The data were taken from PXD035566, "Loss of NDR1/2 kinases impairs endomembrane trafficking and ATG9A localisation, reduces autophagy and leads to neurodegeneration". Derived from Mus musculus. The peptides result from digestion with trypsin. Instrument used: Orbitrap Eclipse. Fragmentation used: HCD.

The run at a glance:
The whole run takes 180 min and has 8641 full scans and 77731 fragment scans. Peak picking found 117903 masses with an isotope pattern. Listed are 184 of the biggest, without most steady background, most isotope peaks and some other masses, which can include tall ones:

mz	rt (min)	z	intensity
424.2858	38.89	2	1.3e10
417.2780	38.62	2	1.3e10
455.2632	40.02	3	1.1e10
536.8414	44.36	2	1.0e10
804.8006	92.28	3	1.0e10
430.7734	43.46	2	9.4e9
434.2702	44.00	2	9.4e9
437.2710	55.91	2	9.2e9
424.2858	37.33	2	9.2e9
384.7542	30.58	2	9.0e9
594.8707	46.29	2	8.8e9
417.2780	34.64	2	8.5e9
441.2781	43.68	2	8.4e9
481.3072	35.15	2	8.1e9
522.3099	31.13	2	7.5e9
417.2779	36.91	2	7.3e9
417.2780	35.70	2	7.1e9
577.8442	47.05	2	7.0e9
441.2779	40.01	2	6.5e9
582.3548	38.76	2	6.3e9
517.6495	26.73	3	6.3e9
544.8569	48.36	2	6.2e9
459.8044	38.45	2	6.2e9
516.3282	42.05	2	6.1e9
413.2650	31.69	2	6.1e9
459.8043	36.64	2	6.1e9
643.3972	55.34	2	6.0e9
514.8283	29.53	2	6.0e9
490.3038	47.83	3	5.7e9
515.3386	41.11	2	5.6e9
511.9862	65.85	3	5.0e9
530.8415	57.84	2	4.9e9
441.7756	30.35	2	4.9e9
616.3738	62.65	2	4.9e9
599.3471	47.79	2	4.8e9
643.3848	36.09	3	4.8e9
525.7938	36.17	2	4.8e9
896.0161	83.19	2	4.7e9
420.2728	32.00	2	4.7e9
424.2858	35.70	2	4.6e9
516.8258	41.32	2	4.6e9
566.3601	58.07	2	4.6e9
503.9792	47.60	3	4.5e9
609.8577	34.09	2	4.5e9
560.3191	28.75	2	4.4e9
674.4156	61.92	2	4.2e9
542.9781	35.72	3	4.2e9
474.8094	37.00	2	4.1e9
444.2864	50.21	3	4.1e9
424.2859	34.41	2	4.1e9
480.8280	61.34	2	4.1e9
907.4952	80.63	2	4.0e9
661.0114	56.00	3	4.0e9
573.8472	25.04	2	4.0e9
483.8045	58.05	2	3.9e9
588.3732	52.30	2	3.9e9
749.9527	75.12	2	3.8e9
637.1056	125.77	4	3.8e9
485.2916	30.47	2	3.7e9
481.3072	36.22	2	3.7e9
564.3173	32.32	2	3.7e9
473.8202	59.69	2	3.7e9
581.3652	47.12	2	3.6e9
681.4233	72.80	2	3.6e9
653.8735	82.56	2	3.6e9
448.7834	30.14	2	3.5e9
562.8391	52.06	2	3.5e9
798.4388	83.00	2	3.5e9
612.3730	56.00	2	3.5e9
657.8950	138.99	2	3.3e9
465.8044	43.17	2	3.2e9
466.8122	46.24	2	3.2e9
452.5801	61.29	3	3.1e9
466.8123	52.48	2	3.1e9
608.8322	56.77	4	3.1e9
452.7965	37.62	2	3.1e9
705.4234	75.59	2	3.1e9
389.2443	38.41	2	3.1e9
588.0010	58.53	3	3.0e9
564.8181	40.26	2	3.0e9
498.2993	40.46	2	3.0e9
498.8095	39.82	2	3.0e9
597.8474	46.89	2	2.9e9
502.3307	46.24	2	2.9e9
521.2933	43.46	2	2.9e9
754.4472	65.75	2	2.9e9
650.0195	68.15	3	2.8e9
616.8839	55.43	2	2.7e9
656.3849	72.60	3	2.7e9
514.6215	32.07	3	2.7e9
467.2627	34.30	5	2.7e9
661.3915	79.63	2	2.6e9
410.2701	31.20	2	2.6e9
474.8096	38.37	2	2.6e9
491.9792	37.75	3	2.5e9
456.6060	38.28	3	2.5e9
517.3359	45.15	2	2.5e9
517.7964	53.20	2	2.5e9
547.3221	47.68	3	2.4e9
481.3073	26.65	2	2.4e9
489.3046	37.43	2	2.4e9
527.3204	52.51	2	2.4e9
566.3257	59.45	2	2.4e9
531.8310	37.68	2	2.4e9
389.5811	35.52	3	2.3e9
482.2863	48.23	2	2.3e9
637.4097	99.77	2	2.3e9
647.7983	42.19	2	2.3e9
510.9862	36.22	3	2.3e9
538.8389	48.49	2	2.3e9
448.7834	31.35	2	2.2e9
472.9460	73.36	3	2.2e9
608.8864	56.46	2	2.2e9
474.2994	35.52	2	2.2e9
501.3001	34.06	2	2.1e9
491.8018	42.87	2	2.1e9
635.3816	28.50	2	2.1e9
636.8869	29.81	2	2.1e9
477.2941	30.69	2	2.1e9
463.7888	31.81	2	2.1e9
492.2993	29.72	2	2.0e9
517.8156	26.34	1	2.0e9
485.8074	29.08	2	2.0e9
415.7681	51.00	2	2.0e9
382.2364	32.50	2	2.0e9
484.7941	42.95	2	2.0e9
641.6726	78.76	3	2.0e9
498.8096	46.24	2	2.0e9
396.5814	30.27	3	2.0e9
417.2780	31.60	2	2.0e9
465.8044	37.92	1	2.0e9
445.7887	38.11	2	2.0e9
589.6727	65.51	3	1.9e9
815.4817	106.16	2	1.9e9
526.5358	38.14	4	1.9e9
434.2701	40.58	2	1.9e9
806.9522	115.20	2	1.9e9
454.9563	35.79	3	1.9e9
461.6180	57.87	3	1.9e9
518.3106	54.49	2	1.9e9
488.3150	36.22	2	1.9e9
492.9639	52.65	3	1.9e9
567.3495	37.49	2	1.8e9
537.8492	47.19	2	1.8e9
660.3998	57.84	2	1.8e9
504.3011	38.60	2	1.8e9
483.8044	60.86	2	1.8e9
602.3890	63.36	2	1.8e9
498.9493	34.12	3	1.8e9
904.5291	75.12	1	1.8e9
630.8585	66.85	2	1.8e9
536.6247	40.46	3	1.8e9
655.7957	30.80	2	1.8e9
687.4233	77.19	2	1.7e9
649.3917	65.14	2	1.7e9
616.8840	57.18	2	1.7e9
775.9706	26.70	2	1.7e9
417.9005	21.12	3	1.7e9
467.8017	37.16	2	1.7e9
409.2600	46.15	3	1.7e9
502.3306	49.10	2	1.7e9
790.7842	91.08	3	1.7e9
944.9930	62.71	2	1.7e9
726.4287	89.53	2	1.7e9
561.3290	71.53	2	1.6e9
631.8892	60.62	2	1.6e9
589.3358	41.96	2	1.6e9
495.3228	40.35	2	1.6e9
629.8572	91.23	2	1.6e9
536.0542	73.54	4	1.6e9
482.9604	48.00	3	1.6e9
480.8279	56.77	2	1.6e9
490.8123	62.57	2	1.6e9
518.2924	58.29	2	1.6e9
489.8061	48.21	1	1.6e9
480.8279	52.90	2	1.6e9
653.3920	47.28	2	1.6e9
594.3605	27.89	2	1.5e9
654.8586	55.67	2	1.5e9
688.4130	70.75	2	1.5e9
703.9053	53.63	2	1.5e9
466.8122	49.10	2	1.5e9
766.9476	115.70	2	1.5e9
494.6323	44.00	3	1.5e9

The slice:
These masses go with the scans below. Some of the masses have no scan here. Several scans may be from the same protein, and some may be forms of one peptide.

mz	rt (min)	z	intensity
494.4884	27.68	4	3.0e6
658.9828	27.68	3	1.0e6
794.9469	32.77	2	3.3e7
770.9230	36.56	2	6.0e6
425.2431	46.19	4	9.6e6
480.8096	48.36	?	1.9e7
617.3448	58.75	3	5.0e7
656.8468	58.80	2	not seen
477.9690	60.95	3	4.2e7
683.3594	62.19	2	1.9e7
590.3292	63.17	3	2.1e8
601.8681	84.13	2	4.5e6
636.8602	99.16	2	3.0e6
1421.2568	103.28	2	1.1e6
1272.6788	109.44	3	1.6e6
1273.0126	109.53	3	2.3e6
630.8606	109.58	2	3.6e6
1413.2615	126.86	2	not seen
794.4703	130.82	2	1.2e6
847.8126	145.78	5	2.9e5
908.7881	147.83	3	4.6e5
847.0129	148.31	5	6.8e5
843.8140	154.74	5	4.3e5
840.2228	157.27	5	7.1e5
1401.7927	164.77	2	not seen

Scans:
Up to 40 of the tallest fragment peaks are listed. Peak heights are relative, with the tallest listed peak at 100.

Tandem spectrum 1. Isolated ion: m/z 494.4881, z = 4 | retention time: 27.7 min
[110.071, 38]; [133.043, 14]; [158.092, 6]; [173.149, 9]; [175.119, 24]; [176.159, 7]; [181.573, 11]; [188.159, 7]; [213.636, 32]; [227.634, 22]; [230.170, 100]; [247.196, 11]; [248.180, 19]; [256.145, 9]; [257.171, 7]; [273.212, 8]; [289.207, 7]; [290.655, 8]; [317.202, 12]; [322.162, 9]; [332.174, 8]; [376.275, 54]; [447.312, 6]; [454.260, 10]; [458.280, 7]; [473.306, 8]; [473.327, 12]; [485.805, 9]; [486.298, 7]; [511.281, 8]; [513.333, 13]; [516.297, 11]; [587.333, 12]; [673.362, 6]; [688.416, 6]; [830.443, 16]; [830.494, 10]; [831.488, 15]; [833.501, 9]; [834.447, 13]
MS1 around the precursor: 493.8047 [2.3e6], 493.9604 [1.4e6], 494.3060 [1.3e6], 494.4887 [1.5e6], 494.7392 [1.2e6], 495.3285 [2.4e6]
Hits:
  [TMT6plex]-SHGC[Carbamidomethyl]TAEGLC[Carbamidomethyl]C[Carbamidomethyl]HK[TMT6plex] [confident, 99%]
Source protein: Insulin receptor (Insr, P15208)
Ions assigned:
376.275: y1
513.333: y2
257.171: y2++
673.362: y3
317.202: b1
454.260: b2
227.634: b2++
511.281: b3
256.145: b3++
289.207: a1
110.071: H immonium
133.043: C(cam) immonium
230.170: intact tag

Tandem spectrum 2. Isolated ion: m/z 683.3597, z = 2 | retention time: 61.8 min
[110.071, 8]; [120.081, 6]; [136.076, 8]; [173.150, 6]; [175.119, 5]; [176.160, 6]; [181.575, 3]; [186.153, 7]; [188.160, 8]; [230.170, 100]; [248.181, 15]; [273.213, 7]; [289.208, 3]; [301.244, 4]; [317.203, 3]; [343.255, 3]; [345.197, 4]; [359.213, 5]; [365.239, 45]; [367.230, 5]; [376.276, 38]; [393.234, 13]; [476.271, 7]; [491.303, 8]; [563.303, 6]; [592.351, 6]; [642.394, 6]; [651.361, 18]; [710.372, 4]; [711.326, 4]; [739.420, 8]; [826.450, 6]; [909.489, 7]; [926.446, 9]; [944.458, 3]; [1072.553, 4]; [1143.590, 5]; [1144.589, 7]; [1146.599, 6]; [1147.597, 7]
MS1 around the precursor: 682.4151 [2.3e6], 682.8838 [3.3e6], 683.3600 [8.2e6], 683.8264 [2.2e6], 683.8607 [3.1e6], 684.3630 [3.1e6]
Hits:
  [TMT6plex]-YM[Oxidation]SFTDK[TMT6plex] [confident, 99%]
Source protein: Serine/threonine-protein kinase PAK 1 (Pak1, O88643)
Ions assigned:
376.276: y1
491.303: y2
592.351: y3
739.420: y4
826.450: y5
393.234: b1
909.489: y6-CH4SO
476.271: b2-CH4SO
563.303: b3-CH4SO
710.372: b4-CH4SO
926.446: b6-CH4SO
365.239: a1
651.361: parent-CH4SO++
120.081: F immonium
136.076: Y immonium
230.170: intact tag

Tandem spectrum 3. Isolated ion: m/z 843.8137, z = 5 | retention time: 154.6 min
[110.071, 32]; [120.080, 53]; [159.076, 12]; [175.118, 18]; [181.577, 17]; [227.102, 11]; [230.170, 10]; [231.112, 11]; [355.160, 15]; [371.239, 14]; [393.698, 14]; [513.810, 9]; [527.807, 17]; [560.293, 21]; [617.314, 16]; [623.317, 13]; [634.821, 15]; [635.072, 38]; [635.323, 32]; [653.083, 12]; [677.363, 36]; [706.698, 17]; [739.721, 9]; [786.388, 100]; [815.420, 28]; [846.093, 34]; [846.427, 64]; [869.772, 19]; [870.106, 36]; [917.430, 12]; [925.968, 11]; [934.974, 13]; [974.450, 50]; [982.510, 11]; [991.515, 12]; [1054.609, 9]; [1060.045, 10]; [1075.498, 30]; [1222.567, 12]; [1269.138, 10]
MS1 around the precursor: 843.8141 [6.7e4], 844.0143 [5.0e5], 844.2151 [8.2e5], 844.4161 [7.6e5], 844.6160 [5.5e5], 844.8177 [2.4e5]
Hits:
  [TMT6plex]-ERPEISLPSDFEHTIHVGFDAVTGEFTGMPEQWAR [probable, 90%]
Source protein: Serine/threonine-protein kinase PAK 1 (Pak1, O88643)
Ions assigned:
175.118: y1
560.293: y4
786.388: y6
393.698: y6++
917.430: y7
974.450: y8
1075.498: y9
1222.567: y10
1054.609: b7
527.807: b7++
677.363: b10++
815.420: b12++
623.317: b14+++
706.698: b16+++
739.721: b17+++
846.093: b20+++
869.772: b21+++
982.510: b15-NH3++
159.076: internal TG
227.102: internal PE
355.160: internal PEQ
110.071: H immonium
120.080: F immonium
230.170: intact tag
846.427: b20+++ M+1
870.106: b21+++ M+1

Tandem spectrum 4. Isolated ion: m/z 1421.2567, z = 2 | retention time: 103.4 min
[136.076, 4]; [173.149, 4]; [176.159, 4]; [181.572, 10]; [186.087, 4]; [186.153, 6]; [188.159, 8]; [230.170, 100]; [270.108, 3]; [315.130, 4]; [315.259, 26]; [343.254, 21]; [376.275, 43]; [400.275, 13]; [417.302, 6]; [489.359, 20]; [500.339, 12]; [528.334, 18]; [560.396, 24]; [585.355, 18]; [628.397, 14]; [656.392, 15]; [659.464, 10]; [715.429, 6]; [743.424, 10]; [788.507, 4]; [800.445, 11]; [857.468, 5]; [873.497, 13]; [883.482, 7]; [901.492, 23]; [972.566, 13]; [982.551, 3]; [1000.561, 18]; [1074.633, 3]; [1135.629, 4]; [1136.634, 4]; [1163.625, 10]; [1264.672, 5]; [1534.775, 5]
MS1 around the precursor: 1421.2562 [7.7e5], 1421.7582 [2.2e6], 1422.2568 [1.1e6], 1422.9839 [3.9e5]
Hits:
  [TMT6plex]-IGQGASGTVYTAM[Oxidation]DVATGQEVAIK[TMT6plex] [confident, 99%]
Source protein: Serine/threonine-protein kinase PAK 1 (Pak1, O88643)
Ions assigned:
376.275: y1
489.359: y2
560.396: y3
659.464: y4
788.507: y5
1074.633: y8
343.254: b1
400.275: b2
528.334: b3
585.355: b4
656.392: b5
743.424: b6
800.445: b7
901.492: b8
1000.561: b9
1163.625: b10
1264.672: b11
883.482: b8-H2O
982.551: b9-H2O
315.259: a1
500.339: a3
628.397: a5
715.429: a6
873.497: a8
972.566: a9
1135.629: a10
186.087: internal GQ
315.130: internal GQE
136.076: Y immonium
230.170: intact tag
1136.634: a10 M+1

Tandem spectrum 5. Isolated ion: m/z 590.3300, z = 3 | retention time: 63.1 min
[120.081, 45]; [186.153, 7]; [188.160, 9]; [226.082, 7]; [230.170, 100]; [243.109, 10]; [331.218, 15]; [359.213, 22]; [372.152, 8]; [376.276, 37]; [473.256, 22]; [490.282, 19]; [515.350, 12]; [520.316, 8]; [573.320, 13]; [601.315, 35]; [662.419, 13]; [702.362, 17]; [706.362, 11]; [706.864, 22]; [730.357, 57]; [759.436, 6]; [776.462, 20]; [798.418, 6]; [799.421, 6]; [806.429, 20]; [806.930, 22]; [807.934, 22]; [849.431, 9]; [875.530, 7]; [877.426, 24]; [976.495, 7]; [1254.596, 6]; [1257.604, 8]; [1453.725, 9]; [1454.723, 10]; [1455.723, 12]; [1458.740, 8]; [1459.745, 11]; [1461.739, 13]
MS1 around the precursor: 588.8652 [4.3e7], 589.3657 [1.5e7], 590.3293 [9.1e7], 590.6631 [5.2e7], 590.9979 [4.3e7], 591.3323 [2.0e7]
Hits:
  [TMT6plex]-ENQEFVNFRK[TMT6plex] [confident, 99%]
Source protein: Protein NipSnap homolog 2 (Nipsnap2, O55126)
Ions assigned:
376.276: y1
520.316: y6++
359.213: b1
473.256: b2
601.315: b3
730.357: b4
877.426: b5
976.495: b6
515.350: y2-NH3
662.419: y3-NH3
776.462: y4-NH3
875.530: y5-NH3
331.218: a1
573.320: a3
702.362: a4
849.431: a5
243.109: internal NQ
372.152: internal NQE
120.081: F immonium
230.170: intact tag

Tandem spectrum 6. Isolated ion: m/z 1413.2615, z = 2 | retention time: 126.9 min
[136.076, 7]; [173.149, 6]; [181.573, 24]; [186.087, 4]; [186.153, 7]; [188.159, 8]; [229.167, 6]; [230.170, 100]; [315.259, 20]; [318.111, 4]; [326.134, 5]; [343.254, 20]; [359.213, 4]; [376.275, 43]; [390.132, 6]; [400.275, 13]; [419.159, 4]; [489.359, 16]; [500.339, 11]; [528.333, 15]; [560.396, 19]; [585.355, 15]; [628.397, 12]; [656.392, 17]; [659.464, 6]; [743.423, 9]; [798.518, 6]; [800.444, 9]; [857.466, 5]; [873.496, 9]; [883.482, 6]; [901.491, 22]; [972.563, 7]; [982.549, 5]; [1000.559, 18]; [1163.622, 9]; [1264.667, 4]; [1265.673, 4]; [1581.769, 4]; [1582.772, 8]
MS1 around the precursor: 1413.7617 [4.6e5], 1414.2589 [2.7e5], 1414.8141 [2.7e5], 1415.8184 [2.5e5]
Relative to scan 4, the neutral mass is about 15.99 Da lighter. Shared peaks include that scan's b8, b9, b10, b11, y1, y2, y3 and y4.
Hits:
  [TMT6plex]-IGQGASGTVYTAMDVATGQEVAIK[TMT6plex] [confident, 99%]
Source protein: Serine/threonine-protein kinase PAK 1 (Pak1, O88643)
Ions assigned:
376.275: y1
489.359: y2
560.396: y3
659.464: y4
343.254: b1
400.275: b2
528.333: b3
585.355: b4
656.392: b5
743.423: b6
800.444: b7
901.491: b8
1000.559: b9
1163.622: b10
1264.667: b11
1581.769: b14
883.482: b8-H2O
982.549: b9-H2O
315.259: a1
500.339: a3
628.397: a5
873.496: a8
972.563: a9
186.087: internal GQ
318.111: internal AMD
419.159: internal TAMD
136.076: Y immonium
230.170: intact tag
1265.673: b11 M+1
1582.772: b14 M+1

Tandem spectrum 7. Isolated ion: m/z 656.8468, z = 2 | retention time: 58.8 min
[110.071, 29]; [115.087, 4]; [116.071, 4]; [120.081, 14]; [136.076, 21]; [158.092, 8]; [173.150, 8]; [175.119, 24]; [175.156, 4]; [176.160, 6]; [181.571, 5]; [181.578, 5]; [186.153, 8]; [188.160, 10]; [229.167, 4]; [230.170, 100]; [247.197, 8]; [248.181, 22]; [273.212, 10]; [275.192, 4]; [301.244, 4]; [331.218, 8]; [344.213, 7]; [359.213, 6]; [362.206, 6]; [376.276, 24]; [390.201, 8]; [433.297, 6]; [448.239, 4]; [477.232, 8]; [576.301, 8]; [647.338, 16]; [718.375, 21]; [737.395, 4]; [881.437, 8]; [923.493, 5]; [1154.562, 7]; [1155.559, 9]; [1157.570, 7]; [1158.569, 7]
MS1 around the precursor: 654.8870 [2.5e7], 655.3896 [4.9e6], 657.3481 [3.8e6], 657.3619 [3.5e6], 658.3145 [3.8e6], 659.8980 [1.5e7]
Hits:
  [TMT6plex]-C[Carbamidomethyl]SVAAYVSAR [confident, 99%]
Source protein: Insulin receptor (Insr, P15208)
Ions assigned:
175.119: y1
737.395: y7
923.493: y9
390.201: b1
477.232: b2
576.301: b3
647.338: b4
718.375: b5
881.437: b6
158.092: y1-NH3
362.206: a1
136.076: Y immonium
230.170: intact tag

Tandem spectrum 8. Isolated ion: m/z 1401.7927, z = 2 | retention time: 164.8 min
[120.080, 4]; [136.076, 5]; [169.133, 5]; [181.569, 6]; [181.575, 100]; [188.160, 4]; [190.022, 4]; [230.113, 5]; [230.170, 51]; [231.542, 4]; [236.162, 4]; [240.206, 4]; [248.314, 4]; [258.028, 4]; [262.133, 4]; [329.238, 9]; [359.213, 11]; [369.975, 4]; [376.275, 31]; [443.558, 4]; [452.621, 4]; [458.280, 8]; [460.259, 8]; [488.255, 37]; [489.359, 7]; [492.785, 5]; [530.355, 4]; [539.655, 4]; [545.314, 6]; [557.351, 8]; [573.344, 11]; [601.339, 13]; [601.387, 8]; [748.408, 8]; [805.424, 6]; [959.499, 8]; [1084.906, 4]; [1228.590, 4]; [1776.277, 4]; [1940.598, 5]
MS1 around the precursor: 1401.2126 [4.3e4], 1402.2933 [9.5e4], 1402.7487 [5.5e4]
Hits:
  [TMT6plex]-EEIFGPVLVVLETETLDEAIK[TMT6plex] [probable, 90%]
Source protein: Methylmalonate-semialdehyde/malonate-semialdehyde dehydrogenase [acylating], mitochondrial (Aldh6a1, Q9EQ20)
Ions assigned:
376.275: y1
489.359: y2
359.213: b1
488.255: b2
601.339: b3
748.408: b4
805.424: b5
460.259: a2
573.344: a3
120.080: F immonium
230.170: intact tag

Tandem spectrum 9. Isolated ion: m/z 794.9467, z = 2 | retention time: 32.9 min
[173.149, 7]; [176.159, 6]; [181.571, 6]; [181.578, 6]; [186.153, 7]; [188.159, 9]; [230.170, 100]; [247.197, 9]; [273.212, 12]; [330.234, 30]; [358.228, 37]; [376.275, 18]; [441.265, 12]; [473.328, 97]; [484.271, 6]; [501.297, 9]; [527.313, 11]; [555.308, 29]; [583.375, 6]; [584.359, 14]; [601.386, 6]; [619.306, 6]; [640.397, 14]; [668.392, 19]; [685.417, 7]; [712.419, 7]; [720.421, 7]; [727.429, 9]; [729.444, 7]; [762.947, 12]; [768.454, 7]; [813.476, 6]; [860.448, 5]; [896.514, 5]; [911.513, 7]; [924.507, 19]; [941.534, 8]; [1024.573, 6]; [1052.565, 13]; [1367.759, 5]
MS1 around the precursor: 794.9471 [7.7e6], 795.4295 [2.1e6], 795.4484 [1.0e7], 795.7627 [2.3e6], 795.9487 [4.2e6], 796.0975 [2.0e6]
Hits:
  [TMT6plex]-QM[Oxidation]NLQQQPK[TMT6plex] [confident, 99%]
Source protein: Serine/threonine-protein kinase PAK 1 (Pak1, O88643) (or a close relative)
Ions assigned:
376.275: y1
473.328: y2
601.386: y3
729.444: y4
358.228: b1
619.306: b3
860.448: b5
583.375: y3-H2O
584.359: y3-NH3
712.419: y4-NH3
441.265: b2-CH4SO
555.308: b3-CH4SO
668.392: b4-CH4SO
924.507: b6-CH4SO
1052.565: b7-CH4SO
330.234: a1
762.947: parent-CH4SO++
230.170: intact tag

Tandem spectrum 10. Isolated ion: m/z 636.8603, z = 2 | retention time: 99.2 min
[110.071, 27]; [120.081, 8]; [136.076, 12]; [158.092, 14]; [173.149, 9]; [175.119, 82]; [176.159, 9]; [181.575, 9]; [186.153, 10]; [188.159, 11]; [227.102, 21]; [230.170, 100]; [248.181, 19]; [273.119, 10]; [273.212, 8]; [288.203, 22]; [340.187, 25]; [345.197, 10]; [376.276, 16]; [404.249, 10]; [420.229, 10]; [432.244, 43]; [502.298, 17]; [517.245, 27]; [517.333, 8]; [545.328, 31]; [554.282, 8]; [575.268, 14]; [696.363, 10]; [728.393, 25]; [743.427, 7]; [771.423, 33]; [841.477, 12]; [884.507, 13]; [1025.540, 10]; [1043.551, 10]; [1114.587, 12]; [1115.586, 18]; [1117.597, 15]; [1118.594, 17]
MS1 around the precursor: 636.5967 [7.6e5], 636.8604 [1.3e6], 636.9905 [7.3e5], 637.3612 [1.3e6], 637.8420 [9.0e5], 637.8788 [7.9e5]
Hits:
  [TMT6plex]-W[Oxidation]LPELVDR [probable, 90%]
Source protein: Methylmalonate-semialdehyde/malonate-semialdehyde dehydrogenase [acylating], mitochondrial (Aldh6a1, Q9EQ20)
Ions assigned:
175.119: y1
502.298: y4
728.393: y6
841.477: y7
432.244: b1
545.328: b2
771.423: b4
884.507: b5
158.092: y1-NH3
273.119: y2-NH3
404.249: a1
517.333: a2
743.427: a4
340.187: internal LPE
554.282: internal PELVD
230.170: intact tag

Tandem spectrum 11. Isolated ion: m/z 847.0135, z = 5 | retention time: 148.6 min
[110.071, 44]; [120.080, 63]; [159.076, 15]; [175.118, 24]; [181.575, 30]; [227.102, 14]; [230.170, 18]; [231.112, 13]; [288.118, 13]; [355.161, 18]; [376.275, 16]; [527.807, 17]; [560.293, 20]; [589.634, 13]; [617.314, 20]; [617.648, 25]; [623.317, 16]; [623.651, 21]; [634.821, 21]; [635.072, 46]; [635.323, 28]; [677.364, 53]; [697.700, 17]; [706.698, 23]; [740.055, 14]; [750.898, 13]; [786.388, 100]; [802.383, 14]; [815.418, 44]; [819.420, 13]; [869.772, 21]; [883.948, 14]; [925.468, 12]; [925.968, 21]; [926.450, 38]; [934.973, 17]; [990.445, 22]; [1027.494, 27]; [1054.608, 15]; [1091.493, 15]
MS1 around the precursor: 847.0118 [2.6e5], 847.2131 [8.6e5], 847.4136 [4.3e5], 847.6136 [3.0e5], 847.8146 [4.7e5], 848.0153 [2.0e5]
Compared with scan 3, the neutral mass is about 16.00 Da heavier. Recurring here: that scan's b10++, b12++, b14+++, b16+++, b21+++, y1, y4 and y6. Moved by the same mass: scan 3's y8 to 990.445, y9 to 1091.493.
Hits:
  [TMT6plex]-ERPEISLPSDFEHTIHVGFDAVTGEFTGM[Oxidation]PEQWAR [probable, 90%]
Source protein: Serine/threonine-protein kinase PAK 1 (Pak1, O88643)
Ions assigned:
175.118: y1
560.293: y4
786.388: y6
990.445: y8
1091.493: y9
1054.608: b7
527.807: b7++
677.364: b10++
750.898: b11++
815.418: b12++
883.948: b13++
589.634: b13+++
623.317: b14+++
706.698: b16+++
869.772: b21+++
926.450: y8-CH4SO
1027.494: y9-CH4SO
925.468: b14-H2O++
159.076: internal TG
227.102: internal PE
288.118: internal TGE
355.161: internal PEQ
110.071: H immonium
120.080: F immonium
230.170: intact tag
623.651: b14+++ M+1
925.968: b14-H2O++ M+1

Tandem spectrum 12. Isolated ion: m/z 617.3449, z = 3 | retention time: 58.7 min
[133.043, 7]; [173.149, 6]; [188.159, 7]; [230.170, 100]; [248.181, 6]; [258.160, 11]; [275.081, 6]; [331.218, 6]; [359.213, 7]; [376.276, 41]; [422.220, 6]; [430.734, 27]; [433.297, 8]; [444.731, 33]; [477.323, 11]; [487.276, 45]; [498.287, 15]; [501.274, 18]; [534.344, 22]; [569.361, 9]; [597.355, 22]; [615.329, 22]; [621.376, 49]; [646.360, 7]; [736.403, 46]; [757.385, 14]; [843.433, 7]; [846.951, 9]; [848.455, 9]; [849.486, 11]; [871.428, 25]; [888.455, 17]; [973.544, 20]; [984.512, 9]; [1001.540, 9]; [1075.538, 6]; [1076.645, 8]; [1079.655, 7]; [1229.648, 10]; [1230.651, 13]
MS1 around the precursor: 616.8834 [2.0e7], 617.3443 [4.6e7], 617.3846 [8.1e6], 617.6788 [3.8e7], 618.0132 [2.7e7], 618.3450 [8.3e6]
Hits:
  [TMT6plex]-ERVC[Carbamidomethyl]NLIDSGTK[TMT6plex] [confident, 99%]
Source protein: Methylmalonate-semialdehyde/malonate-semialdehyde dehydrogenase [acylating], mitochondrial (Aldh6a1, Q9EQ20)
Ions assigned:
376.276: y1
477.323: y2
534.344: y3
621.376: y4
736.403: y5
849.486: y6
359.213: b1
258.160: b2++
888.455: b5
444.731: b5++
1001.540: b6
501.274: b6++
1229.648: b8
615.329: b8++
498.287: b2-NH3
597.355: b3-NH3
757.385: b4-NH3
871.428: b5-NH3
984.512: b6-NH3
331.218: a1
973.544: a6
275.081: internal C[Carbamidomethyl]N
133.043: C(cam) immonium
230.170: intact tag
1230.651: b8 M+1

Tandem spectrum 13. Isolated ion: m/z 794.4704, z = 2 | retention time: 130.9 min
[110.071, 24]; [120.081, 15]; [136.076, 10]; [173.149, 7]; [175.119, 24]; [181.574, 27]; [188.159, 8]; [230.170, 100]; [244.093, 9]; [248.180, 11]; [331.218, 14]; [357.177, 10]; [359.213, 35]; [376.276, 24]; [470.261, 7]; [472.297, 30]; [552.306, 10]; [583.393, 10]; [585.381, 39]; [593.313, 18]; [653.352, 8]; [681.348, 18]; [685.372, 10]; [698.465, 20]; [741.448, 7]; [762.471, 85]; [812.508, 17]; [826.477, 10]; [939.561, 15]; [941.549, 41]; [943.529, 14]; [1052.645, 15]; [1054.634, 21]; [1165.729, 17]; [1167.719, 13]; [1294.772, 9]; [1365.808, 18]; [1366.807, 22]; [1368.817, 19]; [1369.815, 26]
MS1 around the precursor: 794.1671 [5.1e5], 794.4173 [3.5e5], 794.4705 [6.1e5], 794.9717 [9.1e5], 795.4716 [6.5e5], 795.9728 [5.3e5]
Hits:
  [TMT6plex]-ELIINEILVM[Oxidation]R [confident, 99%]
Source protein: Serine/threonine-protein kinase PAK 1 (Pak1, O88643) (or a close relative)
Ions assigned:
175.119: y1
359.213: b1
472.297: b2
585.381: b3
698.465: b4
812.508: b5
941.549: b6
1054.634: b7
1167.719: b8
583.393: y5-CH4SO
826.477: y7-CH4SO
939.561: y8-CH4SO
1052.645: y9-CH4SO
1165.729: y10-CH4SO
331.218: a1
762.471: parent-CH4SO++
357.177: internal INE
470.261: internal IINE
230.170: intact tag

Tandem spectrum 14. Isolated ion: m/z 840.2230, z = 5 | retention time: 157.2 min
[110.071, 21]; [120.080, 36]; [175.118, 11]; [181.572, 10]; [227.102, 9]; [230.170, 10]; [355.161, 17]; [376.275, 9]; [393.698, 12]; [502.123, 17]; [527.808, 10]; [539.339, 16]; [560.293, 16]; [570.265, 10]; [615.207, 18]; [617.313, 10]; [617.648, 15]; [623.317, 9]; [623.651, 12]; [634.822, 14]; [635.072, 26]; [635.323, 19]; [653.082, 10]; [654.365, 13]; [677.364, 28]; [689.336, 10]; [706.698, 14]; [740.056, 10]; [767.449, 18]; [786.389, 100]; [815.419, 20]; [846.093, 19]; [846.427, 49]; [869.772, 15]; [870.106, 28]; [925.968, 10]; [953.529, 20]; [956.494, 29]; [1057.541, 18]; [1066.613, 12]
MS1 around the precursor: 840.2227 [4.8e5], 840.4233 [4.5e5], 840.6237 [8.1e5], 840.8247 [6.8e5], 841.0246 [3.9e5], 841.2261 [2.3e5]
Hits:
  [TMT6plex]-ERPEISLPSDFEHTIHVGFDAVTGEFTGIPEQWAR [probable, 90%]
Source protein: a variant or close relative of Serine/threonine-protein kinase PAK 1 (Pak1, O88643)
Ions assigned:
175.118: y1
560.293: y4
689.336: y5
786.389: y6
393.698: y6++
956.494: y8
1057.541: y9
527.808: b7++
677.364: b10++
815.419: b12++
623.317: b14+++
706.698: b16+++
846.093: b20+++
869.772: b21+++
227.102: internal PE
355.161: internal PEQ
110.071: H immonium
120.080: F immonium
230.170: intact tag
623.651: b14+++ M+1
846.427: b20+++ M+1
870.106: b21+++ M+1

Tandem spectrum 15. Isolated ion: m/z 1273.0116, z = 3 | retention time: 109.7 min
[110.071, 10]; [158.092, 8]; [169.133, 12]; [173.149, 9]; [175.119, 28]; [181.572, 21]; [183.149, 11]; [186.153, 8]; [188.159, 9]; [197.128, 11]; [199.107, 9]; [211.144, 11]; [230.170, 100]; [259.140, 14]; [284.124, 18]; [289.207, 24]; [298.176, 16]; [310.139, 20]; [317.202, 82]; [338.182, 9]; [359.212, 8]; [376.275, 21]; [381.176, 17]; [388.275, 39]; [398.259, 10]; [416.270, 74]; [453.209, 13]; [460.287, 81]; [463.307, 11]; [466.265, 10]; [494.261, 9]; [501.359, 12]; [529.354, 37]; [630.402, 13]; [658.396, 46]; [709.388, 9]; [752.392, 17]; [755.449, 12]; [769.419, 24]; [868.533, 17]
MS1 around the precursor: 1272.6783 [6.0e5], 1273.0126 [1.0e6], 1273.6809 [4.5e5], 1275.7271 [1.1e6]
Hits:
  [TMT6plex]-SVIEPLPVTPTRDVATSPISPTENNTTPPDALTR at M+1 [probable, 90%]
Source protein: Serine/threonine-protein kinase PAK 1 (Pak1, O88643)
Ions assigned:
175.119: y1
460.287: y4
769.419: y7
317.202: b1
416.270: b2
529.354: b3
658.396: b4
755.449: b5
868.533: b6
158.092: y1-NH3
259.140: y2-NH3
752.392: y7-NH3
398.259: b2-H2O
289.207: a1
388.275: a2
501.359: a3
630.402: a4
169.133: internal PV-CO
183.149: internal PL-CO
197.128: internal PV
199.107: internal TP
211.144: internal PL
284.124: internal PDA
298.176: internal PVT
310.139: internal PPD
381.176: internal PPDA
494.261: internal PPDAL
230.170: intact tag

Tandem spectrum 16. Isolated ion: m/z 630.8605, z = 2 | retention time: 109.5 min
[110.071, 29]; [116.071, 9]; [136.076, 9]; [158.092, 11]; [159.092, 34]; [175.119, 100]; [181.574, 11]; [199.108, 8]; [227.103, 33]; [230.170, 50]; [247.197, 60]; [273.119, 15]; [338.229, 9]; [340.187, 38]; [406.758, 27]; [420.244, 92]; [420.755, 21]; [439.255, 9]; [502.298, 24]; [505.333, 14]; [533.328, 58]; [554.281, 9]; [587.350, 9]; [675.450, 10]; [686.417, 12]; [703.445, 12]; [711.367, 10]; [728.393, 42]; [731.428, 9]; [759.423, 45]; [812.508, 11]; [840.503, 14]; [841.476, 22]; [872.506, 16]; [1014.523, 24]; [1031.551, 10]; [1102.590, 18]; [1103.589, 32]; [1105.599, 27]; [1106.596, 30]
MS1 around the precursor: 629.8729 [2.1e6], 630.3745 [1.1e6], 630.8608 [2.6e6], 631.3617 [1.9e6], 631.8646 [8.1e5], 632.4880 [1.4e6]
Relative to scan 10, this peptide measures about 12.00 Da lighter. Recurring here: that scan's y1, y4, y6 and y7. Shifted by that mass: scan 10's b1 to 420.244, b2 to 533.328, b4 to 759.423, b5 to 872.506.
Hits:
  [TMT6plex]-W[Trp->Kynurenin]LPELVDR [probable, 90%]
Source protein: Methylmalonate-semialdehyde/malonate-semialdehyde dehydrogenase [acylating], mitochondrial (Aldh6a1, Q9EQ20)
Ions assigned:
175.119: y1
502.298: y4
728.393: y6
841.476: y7
420.244: b1
533.328: b2
759.423: b4
872.506: b5
158.092: y1-NH3
273.119: y2-NH3
711.367: y6-NH3
505.333: a2
731.428: a4
199.108: internal PE-CO
227.103: internal PE
340.187: internal LPE
439.255: internal PELV
554.281: internal PELVD
159.092: W immonium
230.170: intact tag

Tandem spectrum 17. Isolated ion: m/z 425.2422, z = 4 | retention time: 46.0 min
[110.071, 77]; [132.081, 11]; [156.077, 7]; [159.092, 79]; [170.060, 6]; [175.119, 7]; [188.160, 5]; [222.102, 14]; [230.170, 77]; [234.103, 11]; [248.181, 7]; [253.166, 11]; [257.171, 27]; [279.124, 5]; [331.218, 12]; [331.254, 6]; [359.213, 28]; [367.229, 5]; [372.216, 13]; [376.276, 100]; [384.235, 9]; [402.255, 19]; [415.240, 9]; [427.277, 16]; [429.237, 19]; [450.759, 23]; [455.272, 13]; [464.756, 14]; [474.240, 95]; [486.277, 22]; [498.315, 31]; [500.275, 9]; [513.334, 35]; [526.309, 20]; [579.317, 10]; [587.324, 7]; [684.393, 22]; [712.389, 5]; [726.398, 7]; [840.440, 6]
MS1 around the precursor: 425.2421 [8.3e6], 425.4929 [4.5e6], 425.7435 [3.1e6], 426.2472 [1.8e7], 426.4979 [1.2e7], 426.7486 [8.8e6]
Hits:
  [TMT6plex]-EDIRNAAWHK[TMT6plex] [confident, 99%]
Source protein: Protein NipSnap homolog 2 (Nipsnap2, O55126)
Ions assigned:
376.276: y1
513.334: y2
257.171: y2++
359.213: b1
474.240: b2
587.324: b3
372.216: b4++
429.237: b5++
464.756: b6++
500.275: b7++
726.398: b4-NH3
840.440: b5-NH3
331.218: a1
384.235: internal IRN
455.272: internal IRNA
110.071: H immonium
159.092: W immonium
230.170: intact tag

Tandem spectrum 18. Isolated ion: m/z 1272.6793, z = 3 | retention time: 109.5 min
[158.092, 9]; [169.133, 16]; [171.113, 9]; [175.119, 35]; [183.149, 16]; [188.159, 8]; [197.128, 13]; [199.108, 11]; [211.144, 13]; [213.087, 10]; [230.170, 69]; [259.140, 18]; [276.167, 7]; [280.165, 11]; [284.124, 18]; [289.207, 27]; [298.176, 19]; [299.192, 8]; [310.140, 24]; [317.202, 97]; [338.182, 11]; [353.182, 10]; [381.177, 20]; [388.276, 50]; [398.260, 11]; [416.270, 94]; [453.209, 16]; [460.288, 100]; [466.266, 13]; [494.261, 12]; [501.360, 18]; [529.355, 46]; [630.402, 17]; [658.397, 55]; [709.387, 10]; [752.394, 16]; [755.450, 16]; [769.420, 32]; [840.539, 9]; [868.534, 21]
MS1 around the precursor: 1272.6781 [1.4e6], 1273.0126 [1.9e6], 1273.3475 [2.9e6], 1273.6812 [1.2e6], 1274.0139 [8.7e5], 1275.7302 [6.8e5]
Hits:
  [TMT6plex]-SVIEPLPVTPTRDVATSPISPTENNTTPPDALTR [probable, 90%]
Source protein: Serine/threonine-protein kinase PAK 1 (Pak1, O88643)
Ions assigned:
175.119: y1
276.167: y2
460.288: y4
769.420: y7
317.202: b1
416.270: b2
529.355: b3
658.397: b4
755.450: b5
868.534: b6
158.092: y1-NH3
259.140: y2-NH3
752.394: y7-NH3
398.260: b2-H2O
289.207: a1
388.276: a2
501.360: a3
630.402: a4
840.539: a6
169.133: internal PV-CO
171.113: internal VA
183.149: internal PL-CO
197.128: internal PV
199.108: internal TP
211.144: internal PL
213.087: internal PD
280.165: internal PVT-H2O
284.124: internal PDA
298.176: internal PVT
310.140: internal PPD
381.177: internal PPDA
494.261: internal PPDAL
230.170: intact tag

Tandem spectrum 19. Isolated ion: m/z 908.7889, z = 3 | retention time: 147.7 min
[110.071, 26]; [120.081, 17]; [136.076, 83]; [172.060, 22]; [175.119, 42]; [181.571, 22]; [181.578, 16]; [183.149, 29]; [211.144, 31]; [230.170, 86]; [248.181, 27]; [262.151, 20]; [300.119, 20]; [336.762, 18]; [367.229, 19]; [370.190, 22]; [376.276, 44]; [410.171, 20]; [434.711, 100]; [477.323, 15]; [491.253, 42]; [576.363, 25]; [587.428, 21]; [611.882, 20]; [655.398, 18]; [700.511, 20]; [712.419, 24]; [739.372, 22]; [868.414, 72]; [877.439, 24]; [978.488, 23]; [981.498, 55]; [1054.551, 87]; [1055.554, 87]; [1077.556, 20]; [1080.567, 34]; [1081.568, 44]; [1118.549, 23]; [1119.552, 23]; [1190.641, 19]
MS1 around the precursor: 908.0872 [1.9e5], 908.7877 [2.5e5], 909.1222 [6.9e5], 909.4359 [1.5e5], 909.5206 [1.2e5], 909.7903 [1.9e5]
Hits:
  [TMT6plex]-HGWEELVYYTVPLIQEM[Oxidation]ESR [probable, 90%]
Source protein: Protein NipSnap homolog 2 (Nipsnap2, O55126)
Ions assigned:
175.119: y1
262.151: y2
1118.549: y9
367.229: b1
739.372: b4
370.190: b4++
868.414: b5
434.711: b5++
981.498: b6
491.253: b6++
1080.567: b7
1054.551: y9-CH4SO
183.149: internal PL-CO
211.144: internal PL
110.071: H immonium
136.076: Y immonium
230.170: intact tag
1055.554: y9-CH4SO M+1
1081.568: b7 M+1
1119.552: y9 M+1

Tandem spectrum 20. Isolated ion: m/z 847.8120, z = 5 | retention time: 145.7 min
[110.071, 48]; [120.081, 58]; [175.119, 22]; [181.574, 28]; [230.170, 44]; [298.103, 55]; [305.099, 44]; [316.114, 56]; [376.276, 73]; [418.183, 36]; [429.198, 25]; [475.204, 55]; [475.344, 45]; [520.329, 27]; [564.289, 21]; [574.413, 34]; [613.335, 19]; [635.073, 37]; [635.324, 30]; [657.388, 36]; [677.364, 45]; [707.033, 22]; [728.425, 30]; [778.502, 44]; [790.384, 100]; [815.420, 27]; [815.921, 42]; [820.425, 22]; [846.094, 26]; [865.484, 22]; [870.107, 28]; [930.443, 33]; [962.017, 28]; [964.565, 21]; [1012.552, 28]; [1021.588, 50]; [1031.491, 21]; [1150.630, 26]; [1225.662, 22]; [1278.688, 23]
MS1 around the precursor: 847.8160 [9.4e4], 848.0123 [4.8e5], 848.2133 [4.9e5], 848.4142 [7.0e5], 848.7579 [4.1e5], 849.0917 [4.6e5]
Hits:
  [TMT6plex]-ERPEISLPSDFEHTIHVGFDAVTGEFTGM[Oxidation]PEQW[Trp->Kynurenin]AR [unlikely, 35%]
Source protein: Serine/threonine-protein kinase PAK 1 (Pak1, O88643), if the peptide is right
Ions assigned:
175.119: y1
564.289: y4
790.384: y6
677.364: b10++
815.420: b12++
846.094: b20+++
930.443: y8-CH4SO
1031.491: y9-CH4SO
110.071: H immonium
120.081: F immonium
230.170: intact tag
815.921: b12++ M+1

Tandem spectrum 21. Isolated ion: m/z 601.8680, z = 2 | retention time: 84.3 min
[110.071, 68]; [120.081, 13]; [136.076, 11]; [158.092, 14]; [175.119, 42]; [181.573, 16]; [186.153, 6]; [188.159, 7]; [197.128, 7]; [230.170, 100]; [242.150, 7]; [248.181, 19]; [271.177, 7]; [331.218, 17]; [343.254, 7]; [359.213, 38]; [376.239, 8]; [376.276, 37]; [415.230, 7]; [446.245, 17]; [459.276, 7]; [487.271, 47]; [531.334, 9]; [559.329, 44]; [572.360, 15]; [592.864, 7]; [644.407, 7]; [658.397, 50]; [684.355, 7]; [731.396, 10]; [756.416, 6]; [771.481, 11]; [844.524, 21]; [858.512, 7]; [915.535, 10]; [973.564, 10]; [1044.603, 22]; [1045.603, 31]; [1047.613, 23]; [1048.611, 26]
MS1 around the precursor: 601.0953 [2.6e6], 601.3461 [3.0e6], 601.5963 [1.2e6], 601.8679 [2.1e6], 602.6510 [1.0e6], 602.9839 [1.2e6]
Hits:
  [TMT6plex]-ESLVISGLR [confident, 99%]
Source protein: Insulin receptor (Insr, P15208)
Ions assigned:
175.119: y1
644.407: y6
844.524: y8
359.213: b1
446.245: b2
559.329: b3
658.397: b4
771.481: b5
858.512: b6
915.535: b7
158.092: y1-NH3
271.177: y2-NH3
415.230: y4-NH3
331.218: a1
531.334: a3
592.864: parent-H2O++
230.170: intact tag

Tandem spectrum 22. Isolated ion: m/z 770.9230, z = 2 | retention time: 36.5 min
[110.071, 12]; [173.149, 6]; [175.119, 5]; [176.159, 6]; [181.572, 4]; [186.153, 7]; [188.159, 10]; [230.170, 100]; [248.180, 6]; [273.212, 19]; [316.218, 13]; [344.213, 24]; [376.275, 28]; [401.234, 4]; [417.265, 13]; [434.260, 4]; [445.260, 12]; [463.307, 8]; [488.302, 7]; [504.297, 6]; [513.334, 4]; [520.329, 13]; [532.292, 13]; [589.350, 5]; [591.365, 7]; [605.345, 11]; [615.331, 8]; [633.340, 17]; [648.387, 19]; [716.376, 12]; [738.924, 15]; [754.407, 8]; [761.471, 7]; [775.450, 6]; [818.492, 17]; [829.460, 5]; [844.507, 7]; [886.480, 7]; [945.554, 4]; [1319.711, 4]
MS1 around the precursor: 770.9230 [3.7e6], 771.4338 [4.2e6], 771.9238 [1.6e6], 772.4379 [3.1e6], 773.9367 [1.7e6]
Hits:
  [TMT6plex]-NTSTM[Oxidation]IGAGSK[TMT6plex] [confident, 99%]
Source protein: Serine/threonine-protein kinase PAK 1 (Pak1, O88643)
Ions assigned:
376.275: y1
463.307: y2
520.329: y3
591.365: y4
648.387: y5
761.471: y6
344.213: b1
445.260: b2
532.292: b3
633.340: b4
844.507: y7-CH4SO
945.554: y8-CH4SO
615.331: b4-H2O
716.376: b5-CH4SO
829.460: b6-CH4SO
886.480: b7-CH4SO
316.218: a1
417.265: a2
504.297: a3
605.345: a4
738.924: parent-CH4SO++
230.170: intact tag

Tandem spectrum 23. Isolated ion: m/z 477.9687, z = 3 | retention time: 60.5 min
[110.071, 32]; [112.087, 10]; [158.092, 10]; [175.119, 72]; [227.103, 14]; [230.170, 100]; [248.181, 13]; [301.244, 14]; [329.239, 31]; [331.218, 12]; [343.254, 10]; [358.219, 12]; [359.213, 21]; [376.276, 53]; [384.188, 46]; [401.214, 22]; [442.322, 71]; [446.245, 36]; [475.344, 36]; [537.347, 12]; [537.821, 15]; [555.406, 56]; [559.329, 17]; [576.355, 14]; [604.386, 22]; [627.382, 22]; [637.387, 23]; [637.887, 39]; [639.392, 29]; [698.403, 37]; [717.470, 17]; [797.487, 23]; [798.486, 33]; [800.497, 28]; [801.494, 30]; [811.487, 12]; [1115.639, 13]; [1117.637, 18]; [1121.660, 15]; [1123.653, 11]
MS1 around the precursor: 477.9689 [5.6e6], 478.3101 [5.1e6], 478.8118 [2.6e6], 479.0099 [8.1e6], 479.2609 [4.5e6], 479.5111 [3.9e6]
Hits:
  [TMT6plex]-ESLRLEVK[TMT6plex] [confident, 99%]
Source protein: Proto-oncogene tyrosine-protein kinase Src (Src, P05480) (or a close relative)
Ions assigned:
376.276: y1
475.344: y2
604.386: y3
717.470: y4
537.347: y7++
359.213: b1
446.245: b2
559.329: b3
358.219: b4++
698.403: b4-NH3
811.487: b5-NH3
331.218: a1
112.087: R-NH3 immonium
230.170: intact tag

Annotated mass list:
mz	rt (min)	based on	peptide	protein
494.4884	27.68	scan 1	[TMT6plex]-SHGC[Carbamidomethyl]TAEGLC[Carbamidomethyl]C[Carbamidomethyl]HK[TMT6plex]	Insr
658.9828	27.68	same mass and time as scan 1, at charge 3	[TMT6plex]-SHGC[Carbamidomethyl]TAEGLC[Carbamidomethyl]C[Carbamidomethyl]HK[TMT6plex]	Insr
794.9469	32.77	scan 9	[TMT6plex]-QM[Oxidation]NLQQQPK[TMT6plex]	Pak1 (or a close relative)
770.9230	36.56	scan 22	[TMT6plex]-NTSTM[Oxidation]IGAGSK[TMT6plex]	Pak1
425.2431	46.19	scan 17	[TMT6plex]-EDIRNAAWHK[TMT6plex]	Nipsnap2
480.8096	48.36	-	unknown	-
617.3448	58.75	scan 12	[TMT6plex]-ERVC[Carbamidomethyl]NLIDSGTK[TMT6plex]	Aldh6a1
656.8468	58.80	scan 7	[TMT6plex]-C[Carbamidomethyl]SVAAYVSAR	Insr
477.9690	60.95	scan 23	[TMT6plex]-ESLRLEVK[TMT6plex]	Src (or a close relative)
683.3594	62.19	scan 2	[TMT6plex]-YM[Oxidation]SFTDK[TMT6plex]	Pak1
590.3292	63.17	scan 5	[TMT6plex]-ENQEFVNFRK[TMT6plex]	Nipsnap2
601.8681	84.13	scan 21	[TMT6plex]-ESLVISGLR	Insr
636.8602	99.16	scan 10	[TMT6plex]-W[Oxidation]LPELVDR	Aldh6a1
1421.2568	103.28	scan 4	[TMT6plex]-IGQGASGTVYTAM[Oxidation]DVATGQEVAIK[TMT6plex]	Pak1
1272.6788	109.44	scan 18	[TMT6plex]-SVIEPLPVTPTRDVATSPISPTENNTTPPDALTR	Pak1
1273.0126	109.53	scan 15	[TMT6plex]-SVIEPLPVTPTRDVATSPISPTENNTTPPDALTR at M+1	Pak1
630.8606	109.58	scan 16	[TMT6plex]-W[Trp->Kynurenin]LPELVDR	Aldh6a1
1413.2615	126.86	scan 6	[TMT6plex]-IGQGASGTVYTAMDVATGQEVAIK[TMT6plex]	Pak1
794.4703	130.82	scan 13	[TMT6plex]-ELIINEILVM[Oxidation]R	Pak1 (or a close relative)
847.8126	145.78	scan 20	[TMT6plex]-ERPEISLPSDFEHTIHVGFDAVTGEFTGM[Oxidation]PEQW[Trp->Kynurenin]AR (only a guess)	Pak1, if the peptide is right
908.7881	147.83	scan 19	[TMT6plex]-HGWEELVYYTVPLIQEM[Oxidation]ESR	Nipsnap2
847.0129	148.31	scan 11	[TMT6plex]-ERPEISLPSDFEHTIHVGFDAVTGEFTGM[Oxidation]PEQWAR	Pak1
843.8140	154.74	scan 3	[TMT6plex]-ERPEISLPSDFEHTIHVGFDAVTGEFTGMPEQWAR	Pak1
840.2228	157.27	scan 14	[TMT6plex]-ERPEISLPSDFEHTIHVGFDAVTGEFTGIPEQWAR	a variant or close relative of Pak1
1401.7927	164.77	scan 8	[TMT6plex]-EEIFGPVLVVLETETLDEAIK[TMT6plex]	Aldh6a1

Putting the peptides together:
- Scans 1, 7 and 21: 3 peptides of Insulin receptor (Insr, P15208). These scans cover residues 225-237, 795-803 and 824-833 of its 1372 residues.
- Scans 2, 3, 4, 6, 9, 11, 13, 14, 15, 18 and 22: 8 peptides of Serine/threonine-protein kinase PAK 1 (Pak1, O88643) or of its close relatives. Scan 20 may belong here too.
- Scans 5, 17 and 19: 3 peptides of Protein NipSnap homolog 2 (Nipsnap2, O55126). These scans cover residues 141-150 and 241-270 of its 281 residues.
- Scans 8, 10, 12 and 16: 3 peptides of Methylmalonate-semialdehyde/malonate-semialdehyde dehydrogenase [acylating], mitochondrial (Aldh6a1, Q9EQ20). These scans cover residues 332-339, 365-376 and 416-436 of its 535 residues.